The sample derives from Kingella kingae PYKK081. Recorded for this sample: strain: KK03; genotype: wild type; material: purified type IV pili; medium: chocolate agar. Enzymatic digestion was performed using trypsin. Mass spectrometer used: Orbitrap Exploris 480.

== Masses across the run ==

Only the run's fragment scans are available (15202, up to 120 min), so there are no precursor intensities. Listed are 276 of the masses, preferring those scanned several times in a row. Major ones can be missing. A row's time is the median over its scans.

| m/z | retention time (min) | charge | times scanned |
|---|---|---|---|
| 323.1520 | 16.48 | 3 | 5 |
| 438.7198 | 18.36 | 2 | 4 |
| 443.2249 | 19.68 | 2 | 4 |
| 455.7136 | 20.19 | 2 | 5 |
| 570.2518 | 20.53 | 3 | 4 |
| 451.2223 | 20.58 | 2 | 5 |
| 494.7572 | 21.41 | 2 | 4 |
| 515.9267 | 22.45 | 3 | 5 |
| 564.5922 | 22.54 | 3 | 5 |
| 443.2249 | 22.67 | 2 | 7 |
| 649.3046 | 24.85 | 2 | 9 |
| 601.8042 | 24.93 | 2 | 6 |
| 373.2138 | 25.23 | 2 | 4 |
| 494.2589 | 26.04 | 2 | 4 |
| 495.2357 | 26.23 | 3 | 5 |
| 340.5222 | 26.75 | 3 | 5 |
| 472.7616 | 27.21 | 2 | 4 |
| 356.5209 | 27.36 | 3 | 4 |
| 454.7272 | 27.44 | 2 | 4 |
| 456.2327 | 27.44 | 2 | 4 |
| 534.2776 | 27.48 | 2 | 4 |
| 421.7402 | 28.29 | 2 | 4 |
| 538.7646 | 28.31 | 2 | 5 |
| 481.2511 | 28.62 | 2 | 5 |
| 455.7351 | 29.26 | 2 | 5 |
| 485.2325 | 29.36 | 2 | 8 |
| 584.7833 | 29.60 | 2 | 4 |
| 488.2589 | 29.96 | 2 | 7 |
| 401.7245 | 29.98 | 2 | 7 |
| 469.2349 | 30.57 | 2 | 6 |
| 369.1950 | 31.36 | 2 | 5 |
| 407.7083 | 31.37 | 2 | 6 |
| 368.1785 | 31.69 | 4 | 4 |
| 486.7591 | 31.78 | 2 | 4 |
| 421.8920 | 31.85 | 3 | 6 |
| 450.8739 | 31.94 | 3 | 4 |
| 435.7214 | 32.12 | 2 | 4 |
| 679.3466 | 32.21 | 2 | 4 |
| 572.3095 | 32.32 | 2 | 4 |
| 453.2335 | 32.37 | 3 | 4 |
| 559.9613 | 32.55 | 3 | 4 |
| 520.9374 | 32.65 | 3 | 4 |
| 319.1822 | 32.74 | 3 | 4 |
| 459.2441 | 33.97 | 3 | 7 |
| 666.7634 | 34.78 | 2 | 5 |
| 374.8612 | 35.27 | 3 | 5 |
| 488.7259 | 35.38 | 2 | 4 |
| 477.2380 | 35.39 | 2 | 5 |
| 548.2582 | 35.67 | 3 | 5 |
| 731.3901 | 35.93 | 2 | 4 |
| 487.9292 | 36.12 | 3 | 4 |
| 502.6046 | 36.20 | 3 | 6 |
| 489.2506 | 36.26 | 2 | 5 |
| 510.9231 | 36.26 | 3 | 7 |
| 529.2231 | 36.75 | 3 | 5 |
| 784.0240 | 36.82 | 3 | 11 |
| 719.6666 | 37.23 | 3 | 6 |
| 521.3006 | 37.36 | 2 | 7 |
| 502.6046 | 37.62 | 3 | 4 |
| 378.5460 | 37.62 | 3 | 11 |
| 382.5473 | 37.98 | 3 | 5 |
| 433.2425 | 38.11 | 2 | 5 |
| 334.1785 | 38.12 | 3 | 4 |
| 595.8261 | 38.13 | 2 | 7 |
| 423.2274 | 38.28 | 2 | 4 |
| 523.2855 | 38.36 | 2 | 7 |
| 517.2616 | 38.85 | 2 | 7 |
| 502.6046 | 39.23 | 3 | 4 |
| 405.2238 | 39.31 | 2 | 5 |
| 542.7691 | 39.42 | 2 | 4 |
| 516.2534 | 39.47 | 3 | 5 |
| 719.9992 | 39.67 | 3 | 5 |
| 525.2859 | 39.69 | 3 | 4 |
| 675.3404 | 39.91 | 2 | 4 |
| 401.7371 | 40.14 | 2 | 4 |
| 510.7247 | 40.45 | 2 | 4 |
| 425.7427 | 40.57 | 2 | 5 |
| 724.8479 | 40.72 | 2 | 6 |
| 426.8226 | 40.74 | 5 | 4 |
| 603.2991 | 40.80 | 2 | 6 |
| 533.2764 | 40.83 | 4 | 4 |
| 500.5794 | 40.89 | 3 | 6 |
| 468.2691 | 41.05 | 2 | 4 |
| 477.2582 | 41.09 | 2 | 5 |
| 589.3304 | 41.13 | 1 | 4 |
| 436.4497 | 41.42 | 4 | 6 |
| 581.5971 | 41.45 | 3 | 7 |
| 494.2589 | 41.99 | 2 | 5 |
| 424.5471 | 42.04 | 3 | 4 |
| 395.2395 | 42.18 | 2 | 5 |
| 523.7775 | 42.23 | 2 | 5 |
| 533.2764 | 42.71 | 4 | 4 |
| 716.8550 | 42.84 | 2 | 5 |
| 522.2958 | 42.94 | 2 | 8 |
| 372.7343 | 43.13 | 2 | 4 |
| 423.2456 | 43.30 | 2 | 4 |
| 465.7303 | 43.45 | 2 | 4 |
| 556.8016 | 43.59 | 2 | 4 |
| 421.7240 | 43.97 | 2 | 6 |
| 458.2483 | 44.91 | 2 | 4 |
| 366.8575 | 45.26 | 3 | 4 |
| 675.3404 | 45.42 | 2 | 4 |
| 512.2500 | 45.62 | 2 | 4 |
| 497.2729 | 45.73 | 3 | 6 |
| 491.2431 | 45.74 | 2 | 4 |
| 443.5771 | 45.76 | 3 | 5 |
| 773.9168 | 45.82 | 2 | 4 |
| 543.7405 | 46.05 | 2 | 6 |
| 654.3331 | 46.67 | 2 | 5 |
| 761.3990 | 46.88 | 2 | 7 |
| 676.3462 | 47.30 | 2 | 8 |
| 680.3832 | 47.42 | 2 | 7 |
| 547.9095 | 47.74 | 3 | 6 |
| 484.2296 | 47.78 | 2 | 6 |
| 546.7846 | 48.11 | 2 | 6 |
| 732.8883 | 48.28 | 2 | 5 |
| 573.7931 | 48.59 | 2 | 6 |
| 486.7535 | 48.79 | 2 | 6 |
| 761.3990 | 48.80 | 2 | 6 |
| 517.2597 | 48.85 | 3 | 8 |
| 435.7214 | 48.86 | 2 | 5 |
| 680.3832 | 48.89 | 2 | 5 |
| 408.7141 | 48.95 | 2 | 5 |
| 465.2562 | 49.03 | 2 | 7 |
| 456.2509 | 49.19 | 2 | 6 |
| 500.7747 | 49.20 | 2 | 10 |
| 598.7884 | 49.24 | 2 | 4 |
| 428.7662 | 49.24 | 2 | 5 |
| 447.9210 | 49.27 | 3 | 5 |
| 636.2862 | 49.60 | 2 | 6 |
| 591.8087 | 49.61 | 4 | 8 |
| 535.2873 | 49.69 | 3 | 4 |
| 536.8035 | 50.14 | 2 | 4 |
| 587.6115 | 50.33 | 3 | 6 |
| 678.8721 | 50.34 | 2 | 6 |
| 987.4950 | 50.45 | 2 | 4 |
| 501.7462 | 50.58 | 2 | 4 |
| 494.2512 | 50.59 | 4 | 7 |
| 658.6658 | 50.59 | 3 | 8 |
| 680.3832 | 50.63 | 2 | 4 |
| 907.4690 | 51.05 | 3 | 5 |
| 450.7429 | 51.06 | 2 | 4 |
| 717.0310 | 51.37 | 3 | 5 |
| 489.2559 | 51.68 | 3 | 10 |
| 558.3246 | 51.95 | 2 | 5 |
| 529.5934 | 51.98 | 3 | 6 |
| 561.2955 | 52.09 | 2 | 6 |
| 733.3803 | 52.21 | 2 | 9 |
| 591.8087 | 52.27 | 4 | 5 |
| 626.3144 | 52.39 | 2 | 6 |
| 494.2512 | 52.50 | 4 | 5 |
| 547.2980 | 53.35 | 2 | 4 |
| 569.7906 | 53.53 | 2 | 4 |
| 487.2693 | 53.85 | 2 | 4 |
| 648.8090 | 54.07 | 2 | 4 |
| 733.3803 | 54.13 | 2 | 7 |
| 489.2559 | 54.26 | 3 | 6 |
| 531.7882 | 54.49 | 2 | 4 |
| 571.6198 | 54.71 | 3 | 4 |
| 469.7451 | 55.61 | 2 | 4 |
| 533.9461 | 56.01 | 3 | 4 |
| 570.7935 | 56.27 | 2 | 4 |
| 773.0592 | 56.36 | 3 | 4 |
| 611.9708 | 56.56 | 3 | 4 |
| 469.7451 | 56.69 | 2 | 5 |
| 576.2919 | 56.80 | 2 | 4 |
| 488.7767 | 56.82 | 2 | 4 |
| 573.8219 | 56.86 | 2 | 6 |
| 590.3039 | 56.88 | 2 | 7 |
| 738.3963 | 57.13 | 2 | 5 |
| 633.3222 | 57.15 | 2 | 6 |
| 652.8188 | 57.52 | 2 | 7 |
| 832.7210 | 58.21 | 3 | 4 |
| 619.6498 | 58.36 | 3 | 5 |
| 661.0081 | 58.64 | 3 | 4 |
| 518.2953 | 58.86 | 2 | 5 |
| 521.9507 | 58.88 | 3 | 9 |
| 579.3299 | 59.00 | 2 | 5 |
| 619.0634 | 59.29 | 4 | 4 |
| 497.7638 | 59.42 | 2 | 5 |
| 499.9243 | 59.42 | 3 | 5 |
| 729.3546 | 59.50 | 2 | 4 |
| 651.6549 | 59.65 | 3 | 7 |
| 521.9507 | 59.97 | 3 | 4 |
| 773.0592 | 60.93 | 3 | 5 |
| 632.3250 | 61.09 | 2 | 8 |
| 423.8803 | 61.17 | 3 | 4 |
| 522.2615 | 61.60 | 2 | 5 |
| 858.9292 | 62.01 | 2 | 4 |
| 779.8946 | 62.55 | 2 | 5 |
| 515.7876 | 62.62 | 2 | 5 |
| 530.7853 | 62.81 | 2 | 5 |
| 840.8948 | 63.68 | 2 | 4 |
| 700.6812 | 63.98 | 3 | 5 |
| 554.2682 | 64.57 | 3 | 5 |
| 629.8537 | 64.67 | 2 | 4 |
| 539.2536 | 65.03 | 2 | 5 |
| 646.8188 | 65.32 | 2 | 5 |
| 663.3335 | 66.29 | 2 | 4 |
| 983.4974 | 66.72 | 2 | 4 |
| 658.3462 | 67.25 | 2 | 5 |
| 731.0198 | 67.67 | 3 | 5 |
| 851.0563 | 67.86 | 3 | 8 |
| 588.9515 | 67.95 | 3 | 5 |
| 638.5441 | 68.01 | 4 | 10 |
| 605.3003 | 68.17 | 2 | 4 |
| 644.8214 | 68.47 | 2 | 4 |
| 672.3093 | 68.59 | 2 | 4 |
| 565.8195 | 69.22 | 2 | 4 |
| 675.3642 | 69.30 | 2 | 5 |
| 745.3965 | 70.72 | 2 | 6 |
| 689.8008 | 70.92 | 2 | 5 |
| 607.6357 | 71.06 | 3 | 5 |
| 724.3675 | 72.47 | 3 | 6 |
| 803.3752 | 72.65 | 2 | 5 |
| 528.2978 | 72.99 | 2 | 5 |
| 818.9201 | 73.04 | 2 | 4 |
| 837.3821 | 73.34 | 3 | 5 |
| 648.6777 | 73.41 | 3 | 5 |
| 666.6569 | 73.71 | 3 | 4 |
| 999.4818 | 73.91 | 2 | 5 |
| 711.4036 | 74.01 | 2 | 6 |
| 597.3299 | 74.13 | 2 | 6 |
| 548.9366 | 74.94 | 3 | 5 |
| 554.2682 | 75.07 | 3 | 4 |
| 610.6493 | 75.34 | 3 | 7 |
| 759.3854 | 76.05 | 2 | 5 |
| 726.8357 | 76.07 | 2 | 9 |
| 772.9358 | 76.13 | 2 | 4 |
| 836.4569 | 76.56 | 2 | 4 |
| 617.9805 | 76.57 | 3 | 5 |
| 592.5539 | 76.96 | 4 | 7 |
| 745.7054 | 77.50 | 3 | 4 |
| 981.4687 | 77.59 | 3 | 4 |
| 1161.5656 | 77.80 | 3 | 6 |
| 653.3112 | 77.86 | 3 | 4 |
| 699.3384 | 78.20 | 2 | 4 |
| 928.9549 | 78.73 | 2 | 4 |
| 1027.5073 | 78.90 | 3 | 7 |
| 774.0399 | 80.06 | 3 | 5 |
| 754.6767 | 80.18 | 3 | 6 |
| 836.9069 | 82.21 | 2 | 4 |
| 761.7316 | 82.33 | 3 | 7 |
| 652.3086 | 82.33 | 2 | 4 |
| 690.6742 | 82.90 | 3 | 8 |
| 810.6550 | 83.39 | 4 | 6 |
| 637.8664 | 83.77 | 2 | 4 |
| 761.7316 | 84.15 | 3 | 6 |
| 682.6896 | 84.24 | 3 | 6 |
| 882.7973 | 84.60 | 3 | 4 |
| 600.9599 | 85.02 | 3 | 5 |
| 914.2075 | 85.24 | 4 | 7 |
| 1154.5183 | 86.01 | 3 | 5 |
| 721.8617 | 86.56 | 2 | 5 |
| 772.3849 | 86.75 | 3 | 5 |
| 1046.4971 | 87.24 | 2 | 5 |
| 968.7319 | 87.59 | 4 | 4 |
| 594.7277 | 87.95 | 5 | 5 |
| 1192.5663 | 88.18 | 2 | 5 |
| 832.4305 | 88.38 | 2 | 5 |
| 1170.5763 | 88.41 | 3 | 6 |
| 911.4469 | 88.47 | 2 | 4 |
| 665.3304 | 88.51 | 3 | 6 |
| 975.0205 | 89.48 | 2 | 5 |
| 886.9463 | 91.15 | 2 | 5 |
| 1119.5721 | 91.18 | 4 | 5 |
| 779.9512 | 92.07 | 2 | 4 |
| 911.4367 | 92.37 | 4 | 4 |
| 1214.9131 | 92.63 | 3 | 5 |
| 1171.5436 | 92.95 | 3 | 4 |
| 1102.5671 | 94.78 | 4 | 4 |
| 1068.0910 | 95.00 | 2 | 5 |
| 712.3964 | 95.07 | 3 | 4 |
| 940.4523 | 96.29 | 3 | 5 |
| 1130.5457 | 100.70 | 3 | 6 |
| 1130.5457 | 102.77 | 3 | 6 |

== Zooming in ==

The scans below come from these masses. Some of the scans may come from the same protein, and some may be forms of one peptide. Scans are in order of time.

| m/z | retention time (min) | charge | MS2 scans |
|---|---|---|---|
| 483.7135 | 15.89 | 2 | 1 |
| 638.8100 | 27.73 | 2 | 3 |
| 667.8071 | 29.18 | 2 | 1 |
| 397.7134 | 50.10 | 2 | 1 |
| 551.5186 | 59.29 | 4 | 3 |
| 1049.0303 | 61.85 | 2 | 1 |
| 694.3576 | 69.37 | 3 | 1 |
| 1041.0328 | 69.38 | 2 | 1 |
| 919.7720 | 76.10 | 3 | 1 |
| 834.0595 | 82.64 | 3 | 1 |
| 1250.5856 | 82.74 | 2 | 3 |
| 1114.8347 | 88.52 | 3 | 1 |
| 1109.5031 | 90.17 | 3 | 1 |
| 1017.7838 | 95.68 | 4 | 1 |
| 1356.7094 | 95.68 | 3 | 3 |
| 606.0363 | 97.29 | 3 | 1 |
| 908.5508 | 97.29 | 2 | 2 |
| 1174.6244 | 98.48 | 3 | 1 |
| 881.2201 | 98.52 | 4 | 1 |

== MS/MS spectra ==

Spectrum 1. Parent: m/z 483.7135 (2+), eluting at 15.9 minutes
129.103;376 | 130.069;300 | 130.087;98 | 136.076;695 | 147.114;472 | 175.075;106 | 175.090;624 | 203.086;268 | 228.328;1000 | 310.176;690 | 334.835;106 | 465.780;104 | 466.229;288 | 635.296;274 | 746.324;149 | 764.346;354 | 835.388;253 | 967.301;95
First choice: MAEGTSNEK
Match probability: 0.99
Peak assignments: 147.11 -> y(1) | 635.30 -> y(6) | 764.35 -> y(7) | 835.39 -> y(8) | 203.09 -> b(2) | 129.10 -> y(1)-H2O | 130.09 -> y(1)-NH3 | 746.32 -> y(7)-H2O | 175.09 -> a(2)

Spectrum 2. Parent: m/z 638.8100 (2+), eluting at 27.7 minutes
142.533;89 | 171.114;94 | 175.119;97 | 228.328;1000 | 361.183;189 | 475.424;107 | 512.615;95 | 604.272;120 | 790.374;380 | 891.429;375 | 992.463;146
First choice: LGNTTSVQDGER
Match probability: 0.99
Peak assignments: 175.12 -> y(1) | 361.18 -> y(3) | 604.27 -> y(5) | 790.37 -> y(7) | 891.43 -> y(8) | 992.46 -> y(9) | 171.11 -> b(2)

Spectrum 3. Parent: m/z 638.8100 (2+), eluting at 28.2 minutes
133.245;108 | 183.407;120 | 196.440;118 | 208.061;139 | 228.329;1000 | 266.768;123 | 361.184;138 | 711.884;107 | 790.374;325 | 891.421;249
The same precursor as scan 2. Recurring here: scan 2's y(3), y(7) and y(8).
First choice: LGNTTSVQDGER
Match probability: 0.90
Peak assignments: 361.18 -> y(3) | 790.37 -> y(7) | 891.42 -> y(8)

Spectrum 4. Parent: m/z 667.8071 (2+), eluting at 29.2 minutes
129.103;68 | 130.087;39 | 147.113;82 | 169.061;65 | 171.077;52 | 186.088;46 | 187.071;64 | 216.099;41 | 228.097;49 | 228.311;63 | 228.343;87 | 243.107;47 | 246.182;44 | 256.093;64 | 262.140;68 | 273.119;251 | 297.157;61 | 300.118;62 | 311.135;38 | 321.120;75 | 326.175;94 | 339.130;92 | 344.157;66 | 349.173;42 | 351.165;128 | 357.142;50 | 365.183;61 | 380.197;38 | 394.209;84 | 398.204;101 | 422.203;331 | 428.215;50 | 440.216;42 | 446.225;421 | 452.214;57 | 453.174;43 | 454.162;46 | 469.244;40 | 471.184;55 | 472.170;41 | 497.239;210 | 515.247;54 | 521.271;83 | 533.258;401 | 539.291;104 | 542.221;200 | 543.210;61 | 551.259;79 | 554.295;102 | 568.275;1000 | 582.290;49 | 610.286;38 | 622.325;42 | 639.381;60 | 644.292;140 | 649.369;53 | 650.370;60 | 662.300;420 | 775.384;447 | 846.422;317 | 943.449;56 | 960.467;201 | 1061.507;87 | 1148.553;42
First choice: EGSTNAIESPSDK
Match probability: 0.99
Peak assignments: 147.11 -> y(1) | 262.14 -> y(2) | 349.17 -> y(3) | 446.23 -> y(4) | 533.26 -> y(5) | 662.30 -> y(6) | 775.38 -> y(7) | 846.42 -> y(8) | 960.47 -> y(9) | 1061.51 -> y(10) | 1148.55 -> y(11) | 187.07 -> b(2) | 129.10 -> y(1)-H2O | 130.09 -> y(1)-NH3 | 428.22 -> y(4)-H2O | 515.25 -> y(5)-H2O | 644.29 -> y(6)-H2O | 169.06 -> b(2)-H2O | 256.09 -> b(3)-H2O | 357.14 -> b(4)-H2O | 471.18 -> b(5)-H2O | 472.17 -> b(5)-NH3 | 542.22 -> b(6)-H2O | 543.21 -> b(6)-NH3 | 186.09 -> internal NA | 216.10 -> internal TN | 300.12 -> internal PSD

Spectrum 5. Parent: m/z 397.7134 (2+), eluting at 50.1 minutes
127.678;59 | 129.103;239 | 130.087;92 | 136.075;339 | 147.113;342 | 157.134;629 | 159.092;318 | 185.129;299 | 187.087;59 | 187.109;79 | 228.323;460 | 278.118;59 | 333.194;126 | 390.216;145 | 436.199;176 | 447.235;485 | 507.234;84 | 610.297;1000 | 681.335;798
First choice: LAYGGWK
Match probability: 0.99
Peak assignments: 147.11 -> y(1) | 333.19 -> y(2) | 390.22 -> y(3) | 447.24 -> y(4) | 610.30 -> y(5) | 681.34 -> y(6) | 185.13 -> b(2) | 129.10 -> y(1)-H2O | 130.09 -> y(1)-NH3 | 157.13 -> a(2) | 136.08 -> Y immonium | 159.09 -> W immonium

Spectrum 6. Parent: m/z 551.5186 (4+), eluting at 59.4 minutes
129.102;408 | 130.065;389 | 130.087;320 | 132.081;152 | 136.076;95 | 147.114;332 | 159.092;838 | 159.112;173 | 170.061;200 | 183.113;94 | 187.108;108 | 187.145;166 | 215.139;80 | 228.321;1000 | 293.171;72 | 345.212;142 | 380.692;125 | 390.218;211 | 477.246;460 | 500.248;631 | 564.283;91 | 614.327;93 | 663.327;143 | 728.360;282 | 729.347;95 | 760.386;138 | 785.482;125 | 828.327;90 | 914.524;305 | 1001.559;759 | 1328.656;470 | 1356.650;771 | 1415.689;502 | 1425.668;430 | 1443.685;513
First choice: VREDLDQNRTESPWSGWK
Match probability: 0.90
Peak assignments: 147.11 -> y(1) | 390.22 -> y(3) | 477.25 -> y(4) | 663.33 -> y(5) | 760.39 -> y(6) | 380.69 -> y(6)^2+ | 500.25 -> b(4) | 728.36 -> b(6) | 1356.65 -> b(11) | 1443.69 -> b(12) | 129.10 -> y(1)-H2O | 130.09 -> y(1)-NH3 | 729.35 -> y(12)-H2O^2+ | 1425.67 -> b(12)-H2O | 1328.66 -> a(11) | 1415.69 -> a(12) | 159.09 -> W immonium

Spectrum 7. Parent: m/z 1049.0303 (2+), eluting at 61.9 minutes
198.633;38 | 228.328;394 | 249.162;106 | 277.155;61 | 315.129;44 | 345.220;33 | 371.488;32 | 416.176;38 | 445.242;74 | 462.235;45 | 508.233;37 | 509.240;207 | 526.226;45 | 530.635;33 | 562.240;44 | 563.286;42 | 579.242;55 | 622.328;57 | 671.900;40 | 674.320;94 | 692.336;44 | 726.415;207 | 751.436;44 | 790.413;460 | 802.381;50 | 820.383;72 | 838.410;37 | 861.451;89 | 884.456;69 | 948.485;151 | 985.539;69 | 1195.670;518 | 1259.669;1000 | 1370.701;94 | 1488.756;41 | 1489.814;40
First choice: IYSGSTTQPITSAPAISM[+15.9949]QK
Match probability: 0.90
Peak assignments: 509.24 -> y(4) | 622.33 -> y(5) | 790.41 -> y(7) | 861.45 -> y(8) | 948.49 -> y(9) | 1259.67 -> y(12) | 277.16 -> b(2) | 445.24 -> y(4)-CH4SO | 726.42 -> y(7)-CH4SO | 985.54 -> y(10)-CH4SO | 1195.67 -> y(12)-CH4SO | 1370.70 -> y(13)-NH3 | 820.38 -> b(8)-H2O | 249.16 -> a(2)

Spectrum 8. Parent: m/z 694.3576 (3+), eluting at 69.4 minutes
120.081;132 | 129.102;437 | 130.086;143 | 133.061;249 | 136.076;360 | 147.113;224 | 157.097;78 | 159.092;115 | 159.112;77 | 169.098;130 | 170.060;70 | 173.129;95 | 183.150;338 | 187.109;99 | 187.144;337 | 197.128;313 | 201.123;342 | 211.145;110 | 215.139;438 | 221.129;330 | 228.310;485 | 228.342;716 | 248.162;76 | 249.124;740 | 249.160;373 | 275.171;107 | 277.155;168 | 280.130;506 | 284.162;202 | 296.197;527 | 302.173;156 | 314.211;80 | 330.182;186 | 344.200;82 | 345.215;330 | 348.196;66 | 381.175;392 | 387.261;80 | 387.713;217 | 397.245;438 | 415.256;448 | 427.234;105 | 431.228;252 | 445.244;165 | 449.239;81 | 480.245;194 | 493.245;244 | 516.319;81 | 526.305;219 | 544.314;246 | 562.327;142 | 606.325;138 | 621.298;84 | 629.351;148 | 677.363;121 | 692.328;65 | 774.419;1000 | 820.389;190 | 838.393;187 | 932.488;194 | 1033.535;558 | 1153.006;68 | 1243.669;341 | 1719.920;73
Relative to scan 7, this peptide measures about 16.00 Da lighter. Recurring here: that scan's b(2). Shifted by that mass: scan 7's y(4) to 493.25, y(5) to 606.33, y(7) to 774.42, y(9) to 932.49, y(12) to 1243.67.
First choice: IYSGSTTQPITSAPAISMQK
Match probability: 0.99
Peak assignments: 147.11 -> y(1) | 275.17 -> y(2) | 493.25 -> y(4) | 606.33 -> y(5) | 677.36 -> y(6) | 774.42 -> y(7) | 387.71 -> y(7)^2+ | 932.49 -> y(9) | 1033.54 -> y(10) | 1243.67 -> y(12) | 277.16 -> b(2) | 838.39 -> b(8) | 129.10 -> y(1)-H2O | 130.09 -> y(1)-NH3 | 330.18 -> y(6)-H2O^2+ | 692.33 -> b(7)-H2O | 820.39 -> b(8)-H2O | 249.16 -> a(2) | 284.16 -> internal ITS-H2O | 302.17 -> internal ITS | 136.08 -> Y immonium

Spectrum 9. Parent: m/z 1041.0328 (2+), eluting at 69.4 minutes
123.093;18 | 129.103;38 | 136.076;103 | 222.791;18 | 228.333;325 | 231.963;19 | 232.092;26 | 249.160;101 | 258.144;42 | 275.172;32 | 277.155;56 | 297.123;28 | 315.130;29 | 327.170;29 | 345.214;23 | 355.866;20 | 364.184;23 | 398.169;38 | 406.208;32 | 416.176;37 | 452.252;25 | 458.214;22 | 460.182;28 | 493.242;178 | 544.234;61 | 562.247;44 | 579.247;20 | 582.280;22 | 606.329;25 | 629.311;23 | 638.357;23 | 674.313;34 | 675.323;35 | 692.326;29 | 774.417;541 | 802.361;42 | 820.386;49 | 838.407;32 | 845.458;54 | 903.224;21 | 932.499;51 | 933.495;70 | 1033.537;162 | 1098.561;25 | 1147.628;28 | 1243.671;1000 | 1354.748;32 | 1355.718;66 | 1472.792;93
Same neutral mass as scan 8, in a different charge state and at about the same time. Shared peaks include scan 8's b(8), y(2), y(4), y(5), y(7), y(9), y(10) and y(12).
First choice: IYSGSTTQPITSAPAISMQK
Match probability: 0.99
Peak assignments: 275.17 -> y(2) | 406.21 -> y(3) | 493.24 -> y(4) | 606.33 -> y(5) | 774.42 -> y(7) | 845.46 -> y(8) | 932.50 -> y(9) | 1033.54 -> y(10) | 1243.67 -> y(12) | 1472.79 -> y(14) | 277.16 -> b(2) | 364.18 -> b(3) | 838.41 -> b(8) | 129.10 -> y(1)-H2O | 258.14 -> y(2)-NH3 | 692.33 -> b(7)-H2O | 820.39 -> b(8)-H2O | 249.16 -> a(2) | 232.09 -> internal SGS | 136.08 -> Y immonium

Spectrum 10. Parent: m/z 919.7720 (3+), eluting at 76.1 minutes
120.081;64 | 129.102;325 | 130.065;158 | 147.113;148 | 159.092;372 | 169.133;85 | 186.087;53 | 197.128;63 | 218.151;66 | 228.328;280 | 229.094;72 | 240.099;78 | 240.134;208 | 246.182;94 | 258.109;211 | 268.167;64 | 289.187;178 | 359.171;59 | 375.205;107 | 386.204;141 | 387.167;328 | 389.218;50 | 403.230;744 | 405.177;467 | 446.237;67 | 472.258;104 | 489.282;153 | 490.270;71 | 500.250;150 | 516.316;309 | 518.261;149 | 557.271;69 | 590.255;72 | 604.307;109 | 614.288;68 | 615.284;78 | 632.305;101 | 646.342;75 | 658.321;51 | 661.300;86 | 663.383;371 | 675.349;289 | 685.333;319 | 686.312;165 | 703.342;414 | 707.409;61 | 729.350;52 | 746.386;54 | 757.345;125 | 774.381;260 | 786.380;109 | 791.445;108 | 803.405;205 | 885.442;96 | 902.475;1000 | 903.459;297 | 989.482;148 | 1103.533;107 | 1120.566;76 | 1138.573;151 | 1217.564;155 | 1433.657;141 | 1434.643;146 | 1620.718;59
First choice: EKPVATVNNNAWSENNWQADGWVK
Match probability: 0.90
Peak assignments: 147.11 -> y(1) | 246.18 -> y(2) | 489.28 -> y(4) | 604.31 -> y(5) | 675.35 -> y(6) | 803.41 -> y(7) | 989.48 -> y(8) | 1103.53 -> y(9) | 1217.56 -> y(10) | 1433.66 -> y(12) | 1138.57 -> b(11) | 129.10 -> y(1)-H2O | 472.26 -> y(4)-NH3 | 658.32 -> y(6)-NH3 | 786.38 -> y(7)-NH3 | 240.13 -> b(2)-H2O | 707.41 -> b(7)-H2O | 1120.57 -> b(11)-H2O | 268.17 -> internal PVA | 386.20 -> internal ATVN | 159.09 -> W immonium

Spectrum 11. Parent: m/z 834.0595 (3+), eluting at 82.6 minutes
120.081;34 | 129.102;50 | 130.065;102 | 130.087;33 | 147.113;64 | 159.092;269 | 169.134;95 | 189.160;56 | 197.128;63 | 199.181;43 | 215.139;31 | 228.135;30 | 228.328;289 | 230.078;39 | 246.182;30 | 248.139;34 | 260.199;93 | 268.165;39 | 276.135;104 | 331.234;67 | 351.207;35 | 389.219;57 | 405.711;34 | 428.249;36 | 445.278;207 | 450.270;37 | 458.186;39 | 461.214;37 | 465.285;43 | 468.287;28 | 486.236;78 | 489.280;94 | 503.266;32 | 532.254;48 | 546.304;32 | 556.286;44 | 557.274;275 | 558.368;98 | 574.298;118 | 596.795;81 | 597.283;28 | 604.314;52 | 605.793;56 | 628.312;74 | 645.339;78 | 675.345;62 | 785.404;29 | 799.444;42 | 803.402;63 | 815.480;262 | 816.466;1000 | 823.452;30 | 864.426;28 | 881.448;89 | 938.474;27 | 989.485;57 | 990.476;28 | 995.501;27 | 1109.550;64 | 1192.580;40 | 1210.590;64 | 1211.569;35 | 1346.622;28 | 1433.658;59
Compared with scan 10, the neutral mass is about 257.14 Da lighter. The peaks in common include scan 10's y(1), y(2), y(4), y(5), y(6), y(7), y(8) and y(12). Shifted by that mass: that scan's b(11) to 881.45 (b(9) here).
First choice: PVATVNNNAWSENNWQADGWVK
Match probability: 0.99
Peak assignments: 147.11 -> y(1) | 246.18 -> y(2) | 489.28 -> y(4) | 604.31 -> y(5) | 675.35 -> y(6) | 803.40 -> y(7) | 989.49 -> y(8) | 1346.62 -> y(11) | 1433.66 -> y(12) | 197.13 -> b(2) | 268.17 -> b(3) | 468.29 -> b(5) | 881.45 -> b(9) | 129.10 -> y(1)-H2O | 130.09 -> y(1)-NH3 | 785.40 -> y(7)-H2O | 486.24 -> y(8)-H2O^2+ | 351.21 -> b(4)-H2O | 450.27 -> b(5)-H2O | 864.43 -> b(9)-NH3 | 169.13 -> a(2) | 159.09 -> W immonium

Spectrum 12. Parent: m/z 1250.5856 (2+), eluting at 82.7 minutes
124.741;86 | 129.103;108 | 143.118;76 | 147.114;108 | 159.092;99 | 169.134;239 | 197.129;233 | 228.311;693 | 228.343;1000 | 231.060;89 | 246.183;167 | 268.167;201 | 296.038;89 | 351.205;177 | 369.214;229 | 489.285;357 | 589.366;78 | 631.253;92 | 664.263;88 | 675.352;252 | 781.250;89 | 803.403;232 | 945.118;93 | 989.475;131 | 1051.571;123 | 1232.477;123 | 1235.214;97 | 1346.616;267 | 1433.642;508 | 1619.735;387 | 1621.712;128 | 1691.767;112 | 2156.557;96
Same neutral mass as scan 11, at another charge and at about the same time. Shared peaks include scan 11's y(1), y(2), y(4), y(6), y(7), y(8), y(11) and y(12).
First choice: PVATVNNNAWSENNWQADGWVK
Match probability: 0.99
Peak assignments: 147.11 -> y(1) | 246.18 -> y(2) | 489.29 -> y(4) | 675.35 -> y(6) | 803.40 -> y(7) | 989.48 -> y(8) | 1346.62 -> y(11) | 1433.64 -> y(12) | 1619.74 -> y(13) | 197.13 -> b(2) | 268.17 -> b(3) | 369.21 -> b(4) | 129.10 -> y(1)-H2O | 351.21 -> b(4)-H2O | 169.13 -> a(2) | 159.09 -> W immonium

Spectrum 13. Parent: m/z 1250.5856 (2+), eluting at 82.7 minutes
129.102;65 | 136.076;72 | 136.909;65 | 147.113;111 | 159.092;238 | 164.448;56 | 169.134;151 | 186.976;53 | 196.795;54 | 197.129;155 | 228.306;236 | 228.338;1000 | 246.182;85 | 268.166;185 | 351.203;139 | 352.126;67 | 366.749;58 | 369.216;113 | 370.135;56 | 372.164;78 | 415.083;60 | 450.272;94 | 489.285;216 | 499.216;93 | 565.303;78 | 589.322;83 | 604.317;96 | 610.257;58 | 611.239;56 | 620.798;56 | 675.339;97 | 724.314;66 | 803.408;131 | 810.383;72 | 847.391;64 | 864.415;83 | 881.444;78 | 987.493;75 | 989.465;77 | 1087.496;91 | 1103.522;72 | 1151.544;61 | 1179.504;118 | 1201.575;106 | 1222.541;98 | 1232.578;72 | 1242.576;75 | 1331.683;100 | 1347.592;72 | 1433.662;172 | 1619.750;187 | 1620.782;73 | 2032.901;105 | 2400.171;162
The same precursor as scan 12 and at about the same time. Recurring here: scan 12's y(1), y(2), y(4), y(6), y(7), y(8), y(12) and y(13).
First choice: PVATVNNNAWSENNWQADGWVK
Match probability: 0.99
Peak assignments: 147.11 -> y(1) | 246.18 -> y(2) | 489.29 -> y(4) | 604.32 -> y(5) | 675.34 -> y(6) | 803.41 -> y(7) | 989.47 -> y(8) | 1103.52 -> y(9) | 1433.66 -> y(12) | 1619.75 -> y(13) | 2032.90 -> y(17) | 197.13 -> b(2) | 268.17 -> b(3) | 369.22 -> b(4) | 881.44 -> b(9) | 129.10 -> y(1)-H2O | 351.20 -> b(4)-H2O | 450.27 -> b(5)-H2O | 565.30 -> b(6)-NH3 | 864.42 -> b(9)-NH3 | 169.13 -> a(2) | 159.09 -> W immonium

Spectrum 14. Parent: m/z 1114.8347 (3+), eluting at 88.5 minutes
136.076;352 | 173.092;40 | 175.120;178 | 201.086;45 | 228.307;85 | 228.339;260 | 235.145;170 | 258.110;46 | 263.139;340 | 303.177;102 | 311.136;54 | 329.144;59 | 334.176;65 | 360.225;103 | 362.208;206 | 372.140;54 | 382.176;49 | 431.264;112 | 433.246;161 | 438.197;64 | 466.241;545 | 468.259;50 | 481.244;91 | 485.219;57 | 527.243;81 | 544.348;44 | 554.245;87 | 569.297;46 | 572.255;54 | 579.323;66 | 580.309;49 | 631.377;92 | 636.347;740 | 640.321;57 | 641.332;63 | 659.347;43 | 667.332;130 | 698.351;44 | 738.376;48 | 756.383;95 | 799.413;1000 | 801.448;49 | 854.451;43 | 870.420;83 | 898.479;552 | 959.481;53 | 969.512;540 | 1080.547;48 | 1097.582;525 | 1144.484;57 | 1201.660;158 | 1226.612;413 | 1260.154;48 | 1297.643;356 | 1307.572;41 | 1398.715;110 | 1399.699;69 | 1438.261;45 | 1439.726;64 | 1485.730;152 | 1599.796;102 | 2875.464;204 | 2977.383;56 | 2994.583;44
First choice: YVVAFGTGSDM[+15.9949]YASDYNSTAEQAVYGIYQR
Match probability: 0.99
Peak assignments: 175.12 -> y(1) | 303.18 -> y(2) | 466.24 -> y(3) | 579.32 -> y(4) | 636.35 -> y(5) | 799.41 -> y(6) | 898.48 -> y(7) | 969.51 -> y(8) | 1097.58 -> y(9) | 1226.61 -> y(10) | 1297.64 -> y(11) | 1398.72 -> y(12) | 1485.73 -> y(13) | 1599.80 -> y(14) | 263.14 -> b(2) | 362.21 -> b(3) | 433.25 -> b(4) | 580.31 -> b(5) | 738.38 -> b(7) | 1144.48 -> b(11) | 1307.57 -> b(12) | 1080.55 -> y(9)-NH3 | 640.32 -> y(11)-H2O^2+ | 235.15 -> a(2) | 173.09 -> internal TA | 201.09 -> internal AE | 258.11 -> internal EQ | 311.14 -> internal AEQ-H2O | 329.14 -> internal AEQ | 334.18 -> internal AVY | 136.08 -> Y immonium

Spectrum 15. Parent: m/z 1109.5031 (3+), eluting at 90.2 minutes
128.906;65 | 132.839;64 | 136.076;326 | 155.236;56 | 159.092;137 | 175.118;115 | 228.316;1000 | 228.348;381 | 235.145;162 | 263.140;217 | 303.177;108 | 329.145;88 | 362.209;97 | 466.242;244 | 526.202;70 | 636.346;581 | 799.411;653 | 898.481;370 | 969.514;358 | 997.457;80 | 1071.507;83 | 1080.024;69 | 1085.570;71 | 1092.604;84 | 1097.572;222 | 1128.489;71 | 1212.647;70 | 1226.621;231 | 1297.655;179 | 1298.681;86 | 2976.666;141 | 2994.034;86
Against scan 14, this peptide measures about 15.99 Da lighter. The peaks in common include that scan's y(3), y(5), y(6), y(7), y(8), y(9), y(10) and y(11). Shifted by that mass: scan 14's b(11) to 1128.49.
First choice: YVVAFGTGSDMYASDYNSTAEQAVYGIYQR
Match probability: 0.90
Peak assignments: 175.12 -> y(1) | 303.18 -> y(2) | 466.24 -> y(3) | 636.35 -> y(5) | 799.41 -> y(6) | 898.48 -> y(7) | 969.51 -> y(8) | 1097.57 -> y(9) | 1226.62 -> y(10) | 1297.66 -> y(11) | 263.14 -> b(2) | 362.21 -> b(3) | 997.46 -> b(10) | 1128.49 -> b(11) | 235.15 -> a(2) | 329.15 -> internal AEQ | 136.08 -> Y immonium

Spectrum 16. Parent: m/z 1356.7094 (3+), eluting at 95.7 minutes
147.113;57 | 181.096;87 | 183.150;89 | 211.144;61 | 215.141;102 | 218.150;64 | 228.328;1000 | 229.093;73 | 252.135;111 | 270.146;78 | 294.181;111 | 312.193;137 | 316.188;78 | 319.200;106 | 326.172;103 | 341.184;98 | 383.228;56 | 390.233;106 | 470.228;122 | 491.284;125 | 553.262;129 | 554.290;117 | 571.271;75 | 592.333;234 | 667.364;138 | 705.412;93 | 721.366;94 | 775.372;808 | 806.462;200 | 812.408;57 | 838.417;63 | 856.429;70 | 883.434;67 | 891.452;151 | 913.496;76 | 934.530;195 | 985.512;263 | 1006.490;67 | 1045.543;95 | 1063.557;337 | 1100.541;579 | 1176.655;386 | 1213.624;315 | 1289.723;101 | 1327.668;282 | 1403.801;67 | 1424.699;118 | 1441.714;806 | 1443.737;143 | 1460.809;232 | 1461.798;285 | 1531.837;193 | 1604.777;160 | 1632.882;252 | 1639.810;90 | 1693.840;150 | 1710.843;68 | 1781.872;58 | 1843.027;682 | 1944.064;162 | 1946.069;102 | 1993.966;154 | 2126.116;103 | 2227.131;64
First choice: FNERLDPIDINNPTAAETITPLTAGNLLEQTLTTATAK
Match probability: 0.99
Peak assignments: 147.11 -> y(1) | 218.15 -> y(2) | 319.20 -> y(3) | 390.23 -> y(4) | 491.28 -> y(5) | 592.33 -> y(6) | 705.41 -> y(7) | 806.46 -> y(8) | 934.53 -> y(9) | 1063.56 -> y(10) | 1176.66 -> y(11) | 1289.72 -> y(12) | 1403.80 -> y(13) | 1460.81 -> y(14) | 1531.84 -> y(15) | 1632.88 -> y(16) | 1843.03 -> y(18) | 1944.06 -> y(19) | 775.37 -> b(6) | 985.51 -> b(8) | 1100.54 -> b(9) | 1213.62 -> b(10) | 1327.67 -> b(11) | 1441.71 -> b(12) | 721.37 -> b(12)^2+ | 1639.81 -> b(14) | 1710.84 -> b(15) | 1781.87 -> b(16) | 891.45 -> b(16)^2+ | 1006.49 -> b(18)^2+ | 1045.54 -> y(10)-H2O | 913.50 -> y(18)-NH3^2+ | 1424.70 -> b(12)-NH3 | 1693.84 -> b(15)-NH3 | 1993.97 -> b(18)-H2O | 183.15 -> internal PI-CO | 211.14 -> internal PI | 215.14 -> internal TI | 229.09 -> internal NN | 252.14 -> internal PTA-H2O | 270.15 -> internal PTA | 294.18 -> internal ITP-H2O | 312.19 -> internal ITP | 316.19 -> internal TIT | 326.17 -> internal LDP | 341.18 -> internal PTAA | 383.23 -> internal PLTA | 470.23 -> internal PTAAE | 571.27 -> internal PTAAET

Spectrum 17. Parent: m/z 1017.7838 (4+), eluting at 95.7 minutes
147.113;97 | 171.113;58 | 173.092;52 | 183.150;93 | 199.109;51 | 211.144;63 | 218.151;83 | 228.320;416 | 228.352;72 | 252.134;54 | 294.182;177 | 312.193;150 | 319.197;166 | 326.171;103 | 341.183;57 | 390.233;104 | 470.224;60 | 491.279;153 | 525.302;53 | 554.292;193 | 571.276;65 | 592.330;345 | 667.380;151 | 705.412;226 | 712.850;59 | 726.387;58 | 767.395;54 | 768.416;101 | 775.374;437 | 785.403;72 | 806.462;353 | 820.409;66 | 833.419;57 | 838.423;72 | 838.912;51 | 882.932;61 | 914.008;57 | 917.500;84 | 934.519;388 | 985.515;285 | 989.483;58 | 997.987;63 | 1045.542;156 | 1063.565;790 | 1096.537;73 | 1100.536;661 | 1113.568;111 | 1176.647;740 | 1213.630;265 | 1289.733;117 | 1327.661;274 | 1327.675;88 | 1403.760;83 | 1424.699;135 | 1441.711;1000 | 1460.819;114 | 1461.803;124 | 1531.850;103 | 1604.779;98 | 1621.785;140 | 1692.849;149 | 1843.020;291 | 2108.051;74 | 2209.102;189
The same neutral mass as scan 16, in a different charge state and at about the same time. Shared peaks include scan 16's y(7), y(8), y(9), y(10), y(11), y(12), y(15) and y(18).
First choice: FNERLDPIDINNPTAAETITPLTAGNLLEQTLTTATAK
Match probability: 0.99
Peak assignments: 147.11 -> y(1) | 218.15 -> y(2) | 319.20 -> y(3) | 390.23 -> y(4) | 491.28 -> y(5) | 592.33 -> y(6) | 705.41 -> y(7) | 806.46 -> y(8) | 934.52 -> y(9) | 1063.57 -> y(10) | 1176.65 -> y(11) | 1289.73 -> y(12) | 1403.76 -> y(13) | 1531.85 -> y(15) | 1843.02 -> y(18) | 775.37 -> b(6) | 985.52 -> b(8) | 1100.54 -> b(9) | 1213.63 -> b(10) | 1327.66 -> b(11) | 1441.71 -> b(12) | 820.41 -> b(14)^2+ | 1113.57 -> b(20)^2+ | 917.50 -> y(9)-NH3 | 1045.54 -> y(10)-H2O | 1424.70 -> b(12)-NH3 | 712.85 -> b(12)-NH3^2+ | 1621.79 -> b(14)-H2O | 1692.85 -> b(15)-H2O | 882.93 -> b(16)-NH3^2+ | 997.99 -> b(18)-NH3^2+ | 2108.05 -> b(19)-NH3 | 2209.10 -> b(20)-NH3 | 171.11 -> internal PT-CO | 173.09 -> internal TA | 183.15 -> internal PI-CO | 199.11 -> internal PT | 211.14 -> internal PI | 294.18 -> internal ITP-H2O | 312.19 -> internal ITP | 326.17 -> internal LDP | 341.18 -> internal PTAA | 470.22 -> internal PTAAE | 554.29 -> internal PLTAGN | 571.28 -> internal PTAAET

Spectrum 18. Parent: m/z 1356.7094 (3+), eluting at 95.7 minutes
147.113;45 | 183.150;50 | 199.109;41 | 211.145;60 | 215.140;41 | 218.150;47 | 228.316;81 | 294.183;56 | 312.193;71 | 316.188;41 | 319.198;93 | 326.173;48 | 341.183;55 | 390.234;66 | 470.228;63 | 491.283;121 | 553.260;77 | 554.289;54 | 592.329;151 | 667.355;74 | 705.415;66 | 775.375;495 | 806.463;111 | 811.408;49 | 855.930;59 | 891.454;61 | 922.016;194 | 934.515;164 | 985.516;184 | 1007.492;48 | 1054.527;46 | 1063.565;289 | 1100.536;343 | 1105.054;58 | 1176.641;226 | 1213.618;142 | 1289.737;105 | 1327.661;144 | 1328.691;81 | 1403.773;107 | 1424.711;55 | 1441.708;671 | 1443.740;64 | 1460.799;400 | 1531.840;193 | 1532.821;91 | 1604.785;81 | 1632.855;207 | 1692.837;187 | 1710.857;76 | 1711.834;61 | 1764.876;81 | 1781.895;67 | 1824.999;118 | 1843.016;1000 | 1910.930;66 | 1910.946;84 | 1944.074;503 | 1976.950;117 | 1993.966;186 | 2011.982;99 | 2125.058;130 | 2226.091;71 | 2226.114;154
Same precursor as scan 16 and at about the same time. Shared peaks include scan 16's y(11), y(12), y(13), y(14), y(15), y(16), y(18) and y(19).
First choice: FNERLDPIDINNPTAAETITPLTAGNLLEQTLTTATAK
Match probability: 0.99
Peak assignments: 147.11 -> y(1) | 218.15 -> y(2) | 319.20 -> y(3) | 390.23 -> y(4) | 491.28 -> y(5) | 592.33 -> y(6) | 705.42 -> y(7) | 806.46 -> y(8) | 934.52 -> y(9) | 1063.57 -> y(10) | 1176.64 -> y(11) | 1289.74 -> y(12) | 1403.77 -> y(13) | 1460.80 -> y(14) | 1531.84 -> y(15) | 1632.86 -> y(16) | 1843.02 -> y(18) | 922.02 -> y(18)^2+ | 1944.07 -> y(19) | 775.38 -> b(6) | 985.52 -> b(8) | 1100.54 -> b(9) | 1213.62 -> b(10) | 1327.66 -> b(11) | 1441.71 -> b(12) | 1710.86 -> b(15) | 855.93 -> b(15)^2+ | 1781.90 -> b(16) | 891.45 -> b(16)^2+ | 1910.93 -> b(17) | 2011.98 -> b(18) | 2125.06 -> b(19) | 2226.11 -> b(20) | 1825.00 -> y(18)-H2O | 811.41 -> b(14)-H2O^2+ | 1692.84 -> b(15)-H2O | 1764.88 -> b(16)-NH3 | 1993.97 -> b(18)-H2O | 1054.53 -> b(19)-NH3^2+ | 1105.05 -> b(20)-NH3^2+ | 183.15 -> internal PI-CO | 199.11 -> internal PT | 211.15 -> internal PI | 215.14 -> internal TI | 294.18 -> internal ITP-H2O | 312.19 -> internal ITP | 316.19 -> internal TIT | 326.17 -> internal LDP | 341.18 -> internal PTAA | 470.23 -> internal PTAAE

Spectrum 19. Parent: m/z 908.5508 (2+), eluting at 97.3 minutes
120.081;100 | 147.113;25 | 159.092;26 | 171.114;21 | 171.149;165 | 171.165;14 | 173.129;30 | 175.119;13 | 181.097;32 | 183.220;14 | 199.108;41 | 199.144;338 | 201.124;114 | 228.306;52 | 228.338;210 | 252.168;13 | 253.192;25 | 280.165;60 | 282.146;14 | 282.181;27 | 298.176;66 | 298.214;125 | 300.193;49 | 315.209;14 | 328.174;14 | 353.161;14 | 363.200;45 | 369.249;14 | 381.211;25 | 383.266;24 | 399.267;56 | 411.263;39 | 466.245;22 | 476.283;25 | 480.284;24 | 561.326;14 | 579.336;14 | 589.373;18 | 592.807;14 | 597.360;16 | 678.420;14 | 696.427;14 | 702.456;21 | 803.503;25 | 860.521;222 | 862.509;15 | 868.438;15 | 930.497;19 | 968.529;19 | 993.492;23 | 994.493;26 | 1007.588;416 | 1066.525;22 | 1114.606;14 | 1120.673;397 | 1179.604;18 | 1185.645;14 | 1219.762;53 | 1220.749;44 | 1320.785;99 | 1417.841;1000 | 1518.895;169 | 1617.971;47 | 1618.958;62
First choice: VVVTPTVIFGTLILSTR
Match probability: 0.99
Peak assignments: 175.12 -> y(1) | 363.20 -> y(3) | 476.28 -> y(4) | 589.37 -> y(5) | 702.46 -> y(6) | 803.50 -> y(7) | 860.52 -> y(8) | 1007.59 -> y(9) | 1120.67 -> y(10) | 1219.76 -> y(11) | 1320.79 -> y(12) | 1417.84 -> y(13) | 1518.90 -> y(14) | 1617.97 -> y(15) | 199.14 -> b(2) | 298.21 -> b(3) | 399.27 -> b(4) | 597.36 -> b(6) | 696.43 -> b(7) | 678.42 -> b(7)-H2O | 171.15 -> a(2) | 171.11 -> internal TP-CO | 173.13 -> internal VT-CO | 181.10 -> internal TP-H2O | 199.11 -> internal TP | 201.12 -> internal VT | 280.17 -> internal VTP-H2O | 282.18 -> internal VVT-H2O | 298.18 -> internal VTP | 300.19 -> internal VVT | 411.26 -> internal PTVI | 120.08 -> F immonium

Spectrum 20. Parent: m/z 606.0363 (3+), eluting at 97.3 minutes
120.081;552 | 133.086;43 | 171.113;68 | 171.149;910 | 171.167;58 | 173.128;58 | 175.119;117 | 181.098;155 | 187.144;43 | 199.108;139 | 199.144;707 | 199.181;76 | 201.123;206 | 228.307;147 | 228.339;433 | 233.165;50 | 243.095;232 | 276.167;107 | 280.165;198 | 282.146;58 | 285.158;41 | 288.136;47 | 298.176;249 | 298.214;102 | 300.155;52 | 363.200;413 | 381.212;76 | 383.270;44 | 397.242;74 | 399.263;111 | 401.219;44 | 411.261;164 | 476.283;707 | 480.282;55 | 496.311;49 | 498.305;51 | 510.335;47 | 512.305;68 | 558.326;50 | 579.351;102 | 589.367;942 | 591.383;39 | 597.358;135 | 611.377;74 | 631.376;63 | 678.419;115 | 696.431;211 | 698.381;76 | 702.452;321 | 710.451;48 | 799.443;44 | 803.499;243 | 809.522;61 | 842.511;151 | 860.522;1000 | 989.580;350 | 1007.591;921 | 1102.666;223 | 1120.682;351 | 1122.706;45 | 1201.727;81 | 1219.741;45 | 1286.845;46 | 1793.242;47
The same neutral mass as scan 19, at another charge and at about the same time. The peaks in common include scan 19's y(4), y(5), y(6), y(7), y(8), y(9), y(10) and y(11).
First choice: VVVTPTVIFGTLILSTR
Match probability: 0.99
Peak assignments: 175.12 -> y(1) | 276.17 -> y(2) | 363.20 -> y(3) | 476.28 -> y(4) | 589.37 -> y(5) | 702.45 -> y(6) | 803.50 -> y(7) | 860.52 -> y(8) | 1007.59 -> y(9) | 1120.68 -> y(10) | 1219.74 -> y(11) | 199.14 -> b(2) | 298.21 -> b(3) | 399.26 -> b(4) | 496.31 -> b(5) | 597.36 -> b(6) | 696.43 -> b(7) | 809.52 -> b(8) | 842.51 -> y(8)-H2O | 989.58 -> y(9)-H2O | 1102.67 -> y(10)-H2O | 1201.73 -> y(11)-H2O | 579.35 -> b(6)-H2O | 678.42 -> b(7)-H2O | 171.15 -> a(2) | 171.11 -> internal TP-CO | 173.13 -> internal VT-CO | 181.10 -> internal TP-H2O | 199.11 -> internal TP | 201.12 -> internal VT | 280.17 -> internal VTP-H2O | 282.15 -> internal TPT-H2O | 298.18 -> internal VTP | 300.16 -> internal TPT | 397.24 -> internal VVTP | 411.26 -> internal PTVI | 558.33 -> internal PTVIF | 120.08 -> F immonium

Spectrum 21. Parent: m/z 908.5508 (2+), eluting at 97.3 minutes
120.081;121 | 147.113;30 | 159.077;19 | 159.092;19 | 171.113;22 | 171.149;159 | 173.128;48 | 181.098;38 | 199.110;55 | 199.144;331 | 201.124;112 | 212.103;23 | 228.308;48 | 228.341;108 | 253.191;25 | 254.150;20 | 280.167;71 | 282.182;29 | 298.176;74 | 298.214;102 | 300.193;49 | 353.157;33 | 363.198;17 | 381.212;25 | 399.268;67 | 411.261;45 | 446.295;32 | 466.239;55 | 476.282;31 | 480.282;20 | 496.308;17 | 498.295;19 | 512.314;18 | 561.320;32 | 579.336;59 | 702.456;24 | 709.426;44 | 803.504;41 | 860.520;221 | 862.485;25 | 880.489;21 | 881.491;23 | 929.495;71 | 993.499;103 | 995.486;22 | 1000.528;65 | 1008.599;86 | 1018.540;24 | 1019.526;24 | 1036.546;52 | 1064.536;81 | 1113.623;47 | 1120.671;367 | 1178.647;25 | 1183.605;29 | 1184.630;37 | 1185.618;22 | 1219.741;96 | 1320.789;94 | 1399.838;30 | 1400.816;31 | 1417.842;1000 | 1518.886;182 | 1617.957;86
The same precursor as scan 19 and at about the same time. The peaks in common include that scan's y(7), y(8), y(10), y(11), y(12), y(13), y(14) and y(15).
First choice: VVVTPTVIFGTLILSTR
Match probability: 0.99
Peak assignments: 363.20 -> y(3) | 476.28 -> y(4) | 702.46 -> y(6) | 803.50 -> y(7) | 860.52 -> y(8) | 1120.67 -> y(10) | 1219.74 -> y(11) | 1320.79 -> y(12) | 1417.84 -> y(13) | 709.43 -> y(13)^2+ | 1518.89 -> y(14) | 1617.96 -> y(15) | 199.14 -> b(2) | 298.21 -> b(3) | 496.31 -> b(5) | 1399.84 -> y(13)-H2O | 1400.82 -> y(13)-NH3 | 171.15 -> a(2) | 159.08 -> internal GT | 173.13 -> internal VT-CO | 201.12 -> internal VT | 280.17 -> internal VTP-H2O | 282.18 -> internal VVT-H2O | 298.18 -> internal VTP | 300.19 -> internal VVT | 411.26 -> internal PTVI | 120.08 -> F immonium

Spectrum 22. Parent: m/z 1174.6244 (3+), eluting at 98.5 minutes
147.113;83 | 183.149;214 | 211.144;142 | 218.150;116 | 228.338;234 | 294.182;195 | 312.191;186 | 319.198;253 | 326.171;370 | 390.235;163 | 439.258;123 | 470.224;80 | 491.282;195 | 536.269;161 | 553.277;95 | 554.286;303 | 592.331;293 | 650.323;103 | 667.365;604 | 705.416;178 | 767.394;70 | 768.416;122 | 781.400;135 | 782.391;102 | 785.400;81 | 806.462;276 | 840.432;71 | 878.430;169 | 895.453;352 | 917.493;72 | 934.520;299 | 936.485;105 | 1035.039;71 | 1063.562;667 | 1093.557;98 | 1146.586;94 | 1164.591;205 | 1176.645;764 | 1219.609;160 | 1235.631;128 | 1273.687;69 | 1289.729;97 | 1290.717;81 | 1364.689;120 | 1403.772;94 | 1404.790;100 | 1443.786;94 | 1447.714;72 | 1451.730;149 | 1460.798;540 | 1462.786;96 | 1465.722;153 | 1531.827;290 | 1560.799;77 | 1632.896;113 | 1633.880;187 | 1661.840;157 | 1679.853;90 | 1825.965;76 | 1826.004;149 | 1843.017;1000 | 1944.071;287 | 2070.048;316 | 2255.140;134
Compared with scan 17, this peptide measures about 546.25 Da lighter. The peaks in common include that scan's y(8), y(9), y(10), y(11), y(12), y(13), y(15) and y(18). Moved by the same mass: scan 17's b(8) to 439.26 (b(4) here), b(9) to 554.29 (b(5) here), b(10) to 667.37 (b(6) here), b(11) to 781.40 (b(7) here), b(12) to 895.45 (b(8) here).
First choice: LDPIDINNPTAAETITPLTAGNLLEQTLTTATAK
Match probability: 0.98
Peak assignments: 147.11 -> y(1) | 218.15 -> y(2) | 319.20 -> y(3) | 390.24 -> y(4) | 491.28 -> y(5) | 592.33 -> y(6) | 705.42 -> y(7) | 806.46 -> y(8) | 934.52 -> y(9) | 1063.56 -> y(10) | 1176.65 -> y(11) | 1289.73 -> y(12) | 1403.77 -> y(13) | 1460.80 -> y(14) | 1531.83 -> y(15) | 1632.90 -> y(16) | 1843.02 -> y(18) | 1944.07 -> y(19) | 326.17 -> b(3) | 439.26 -> b(4) | 554.29 -> b(5) | 667.37 -> b(6) | 781.40 -> b(7) | 895.45 -> b(8) | 1093.56 -> b(10) | 1164.59 -> b(11) | 1235.63 -> b(12) | 1364.69 -> b(13) | 1465.72 -> b(14) | 1679.85 -> b(16) | 917.49 -> y(9)-NH3 | 1443.79 -> y(14)-NH3 | 1826.00 -> y(18)-NH3 | 536.27 -> b(5)-H2O | 878.43 -> b(8)-NH3 | 1146.59 -> b(11)-H2O | 1447.71 -> b(14)-H2O | 1560.80 -> b(15)-H2O | 1661.84 -> b(16)-H2O | 183.15 -> internal PI-CO | 211.14 -> internal PI | 294.18 -> internal ITP-H2O | 312.19 -> internal ITP | 470.22 -> internal PTAAE

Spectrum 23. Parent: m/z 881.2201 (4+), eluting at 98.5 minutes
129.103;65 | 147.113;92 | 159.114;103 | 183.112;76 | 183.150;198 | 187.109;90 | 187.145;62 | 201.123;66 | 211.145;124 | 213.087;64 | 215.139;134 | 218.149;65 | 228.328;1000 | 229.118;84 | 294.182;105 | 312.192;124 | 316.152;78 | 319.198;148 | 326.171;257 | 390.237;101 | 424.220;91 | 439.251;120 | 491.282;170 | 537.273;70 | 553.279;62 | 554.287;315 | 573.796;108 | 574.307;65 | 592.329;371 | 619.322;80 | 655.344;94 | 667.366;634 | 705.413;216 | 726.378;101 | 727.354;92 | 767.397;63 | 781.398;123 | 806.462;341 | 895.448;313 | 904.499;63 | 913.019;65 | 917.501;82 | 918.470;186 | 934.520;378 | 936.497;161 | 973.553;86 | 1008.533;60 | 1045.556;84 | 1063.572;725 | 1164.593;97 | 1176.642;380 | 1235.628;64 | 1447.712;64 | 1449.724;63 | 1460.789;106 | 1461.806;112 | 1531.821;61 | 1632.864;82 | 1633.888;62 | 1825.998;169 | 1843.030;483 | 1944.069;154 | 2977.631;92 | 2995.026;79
The same neutral mass as scan 22, in a different charge state and at about the same time. The peaks in common include that scan's y(9), y(10), y(11), y(14), y(15), y(16), y(18) and y(19).
First choice: LDPIDINNPTAAETITPLTAGNLLEQTLTTATAK
Match probability: 0.99
Peak assignments: 147.11 -> y(1) | 218.15 -> y(2) | 319.20 -> y(3) | 390.24 -> y(4) | 491.28 -> y(5) | 592.33 -> y(6) | 705.41 -> y(7) | 806.46 -> y(8) | 934.52 -> y(9) | 1063.57 -> y(10) | 1176.64 -> y(11) | 1460.79 -> y(14) | 1531.82 -> y(15) | 1632.86 -> y(16) | 1843.03 -> y(18) | 1944.07 -> y(19) | 229.12 -> b(2) | 326.17 -> b(3) | 439.25 -> b(4) | 554.29 -> b(5) | 667.37 -> b(6) | 781.40 -> b(7) | 895.45 -> b(8) | 1164.59 -> b(11) | 1235.63 -> b(12) | 129.10 -> y(1)-H2O | 187.11 -> y(4)-NH3^2+ | 917.50 -> y(9)-NH3 | 1045.56 -> y(10)-H2O | 1826.00 -> y(18)-NH3 | 913.02 -> y(18)-H2O^2+ | 1447.71 -> b(14)-H2O | 201.12 -> a(2) | 183.15 -> internal PI-CO | 187.15 -> internal TI-CO | 211.15 -> internal PI | 213.09 -> internal DP | 215.14 -> internal TI | 294.18 -> internal ITP-H2O | 312.19 -> internal ITP

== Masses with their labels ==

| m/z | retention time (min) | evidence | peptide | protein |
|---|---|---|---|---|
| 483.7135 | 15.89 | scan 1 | MAEGTSNEK | pilC1 |
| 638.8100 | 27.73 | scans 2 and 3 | LGNTTSVQDGER | pilC1 |
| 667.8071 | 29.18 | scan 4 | EGSTNAIESPSDK | pilC1 |
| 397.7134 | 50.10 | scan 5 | LAYGGWK | pilC1 |
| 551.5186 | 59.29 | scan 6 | VREDLDQNRTESPWSGWK | pilC1 |
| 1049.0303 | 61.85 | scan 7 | IYSGSTTQPITSAPAISM[+15.9949]QK | pilC1 |
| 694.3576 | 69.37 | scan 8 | IYSGSTTQPITSAPAISMQK | pilC1 |
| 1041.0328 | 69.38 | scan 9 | IYSGSTTQPITSAPAISMQK | pilC1 |
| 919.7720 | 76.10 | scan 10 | EKPVATVNNNAWSENNWQADGWVK | pilC1 |
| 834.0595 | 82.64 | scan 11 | PVATVNNNAWSENNWQADGWVK | pilC1 |
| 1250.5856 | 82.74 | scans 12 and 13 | PVATVNNNAWSENNWQADGWVK | pilC1 |
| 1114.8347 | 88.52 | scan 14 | YVVAFGTGSDM[+15.9949]YASDYNSTAEQAVYGIYQR | pilC1 |
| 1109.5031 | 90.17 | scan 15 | YVVAFGTGSDMYASDYNSTAEQAVYGIYQR | pilC1 |
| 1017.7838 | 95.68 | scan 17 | FNERLDPIDINNPTAAETITPLTAGNLLEQTLTTATAK | pilC1 |
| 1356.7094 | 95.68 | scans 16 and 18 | FNERLDPIDINNPTAAETITPLTAGNLLEQTLTTATAK | pilC1 |
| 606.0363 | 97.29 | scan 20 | VVVTPTVIFGTLILSTR | pilC1 |
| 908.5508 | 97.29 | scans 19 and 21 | VVVTPTVIFGTLILSTR | pilC1 |
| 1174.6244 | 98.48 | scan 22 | LDPIDINNPTAAETITPLTAGNLLEQTLTTATAK | pilC1 |
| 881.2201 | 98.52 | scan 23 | LDPIDINNPTAAETITPLTAGNLLEQTLTTATAK | pilC1 |

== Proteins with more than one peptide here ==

- Scans 1, 2, 3, 4, 5, 6, 7, 8, 9, 10, 11, 12, 13, 14, 15, 16, 17, 18, 19, 20, 21, 22 and 23: 12 peptides of PilC1 (pilC1, B6SE66). These scans cover residues 964-983, 987-1063, 1069-1081, 1084-1090, 1093-1121 and 1125-1166 of its 1362 residues.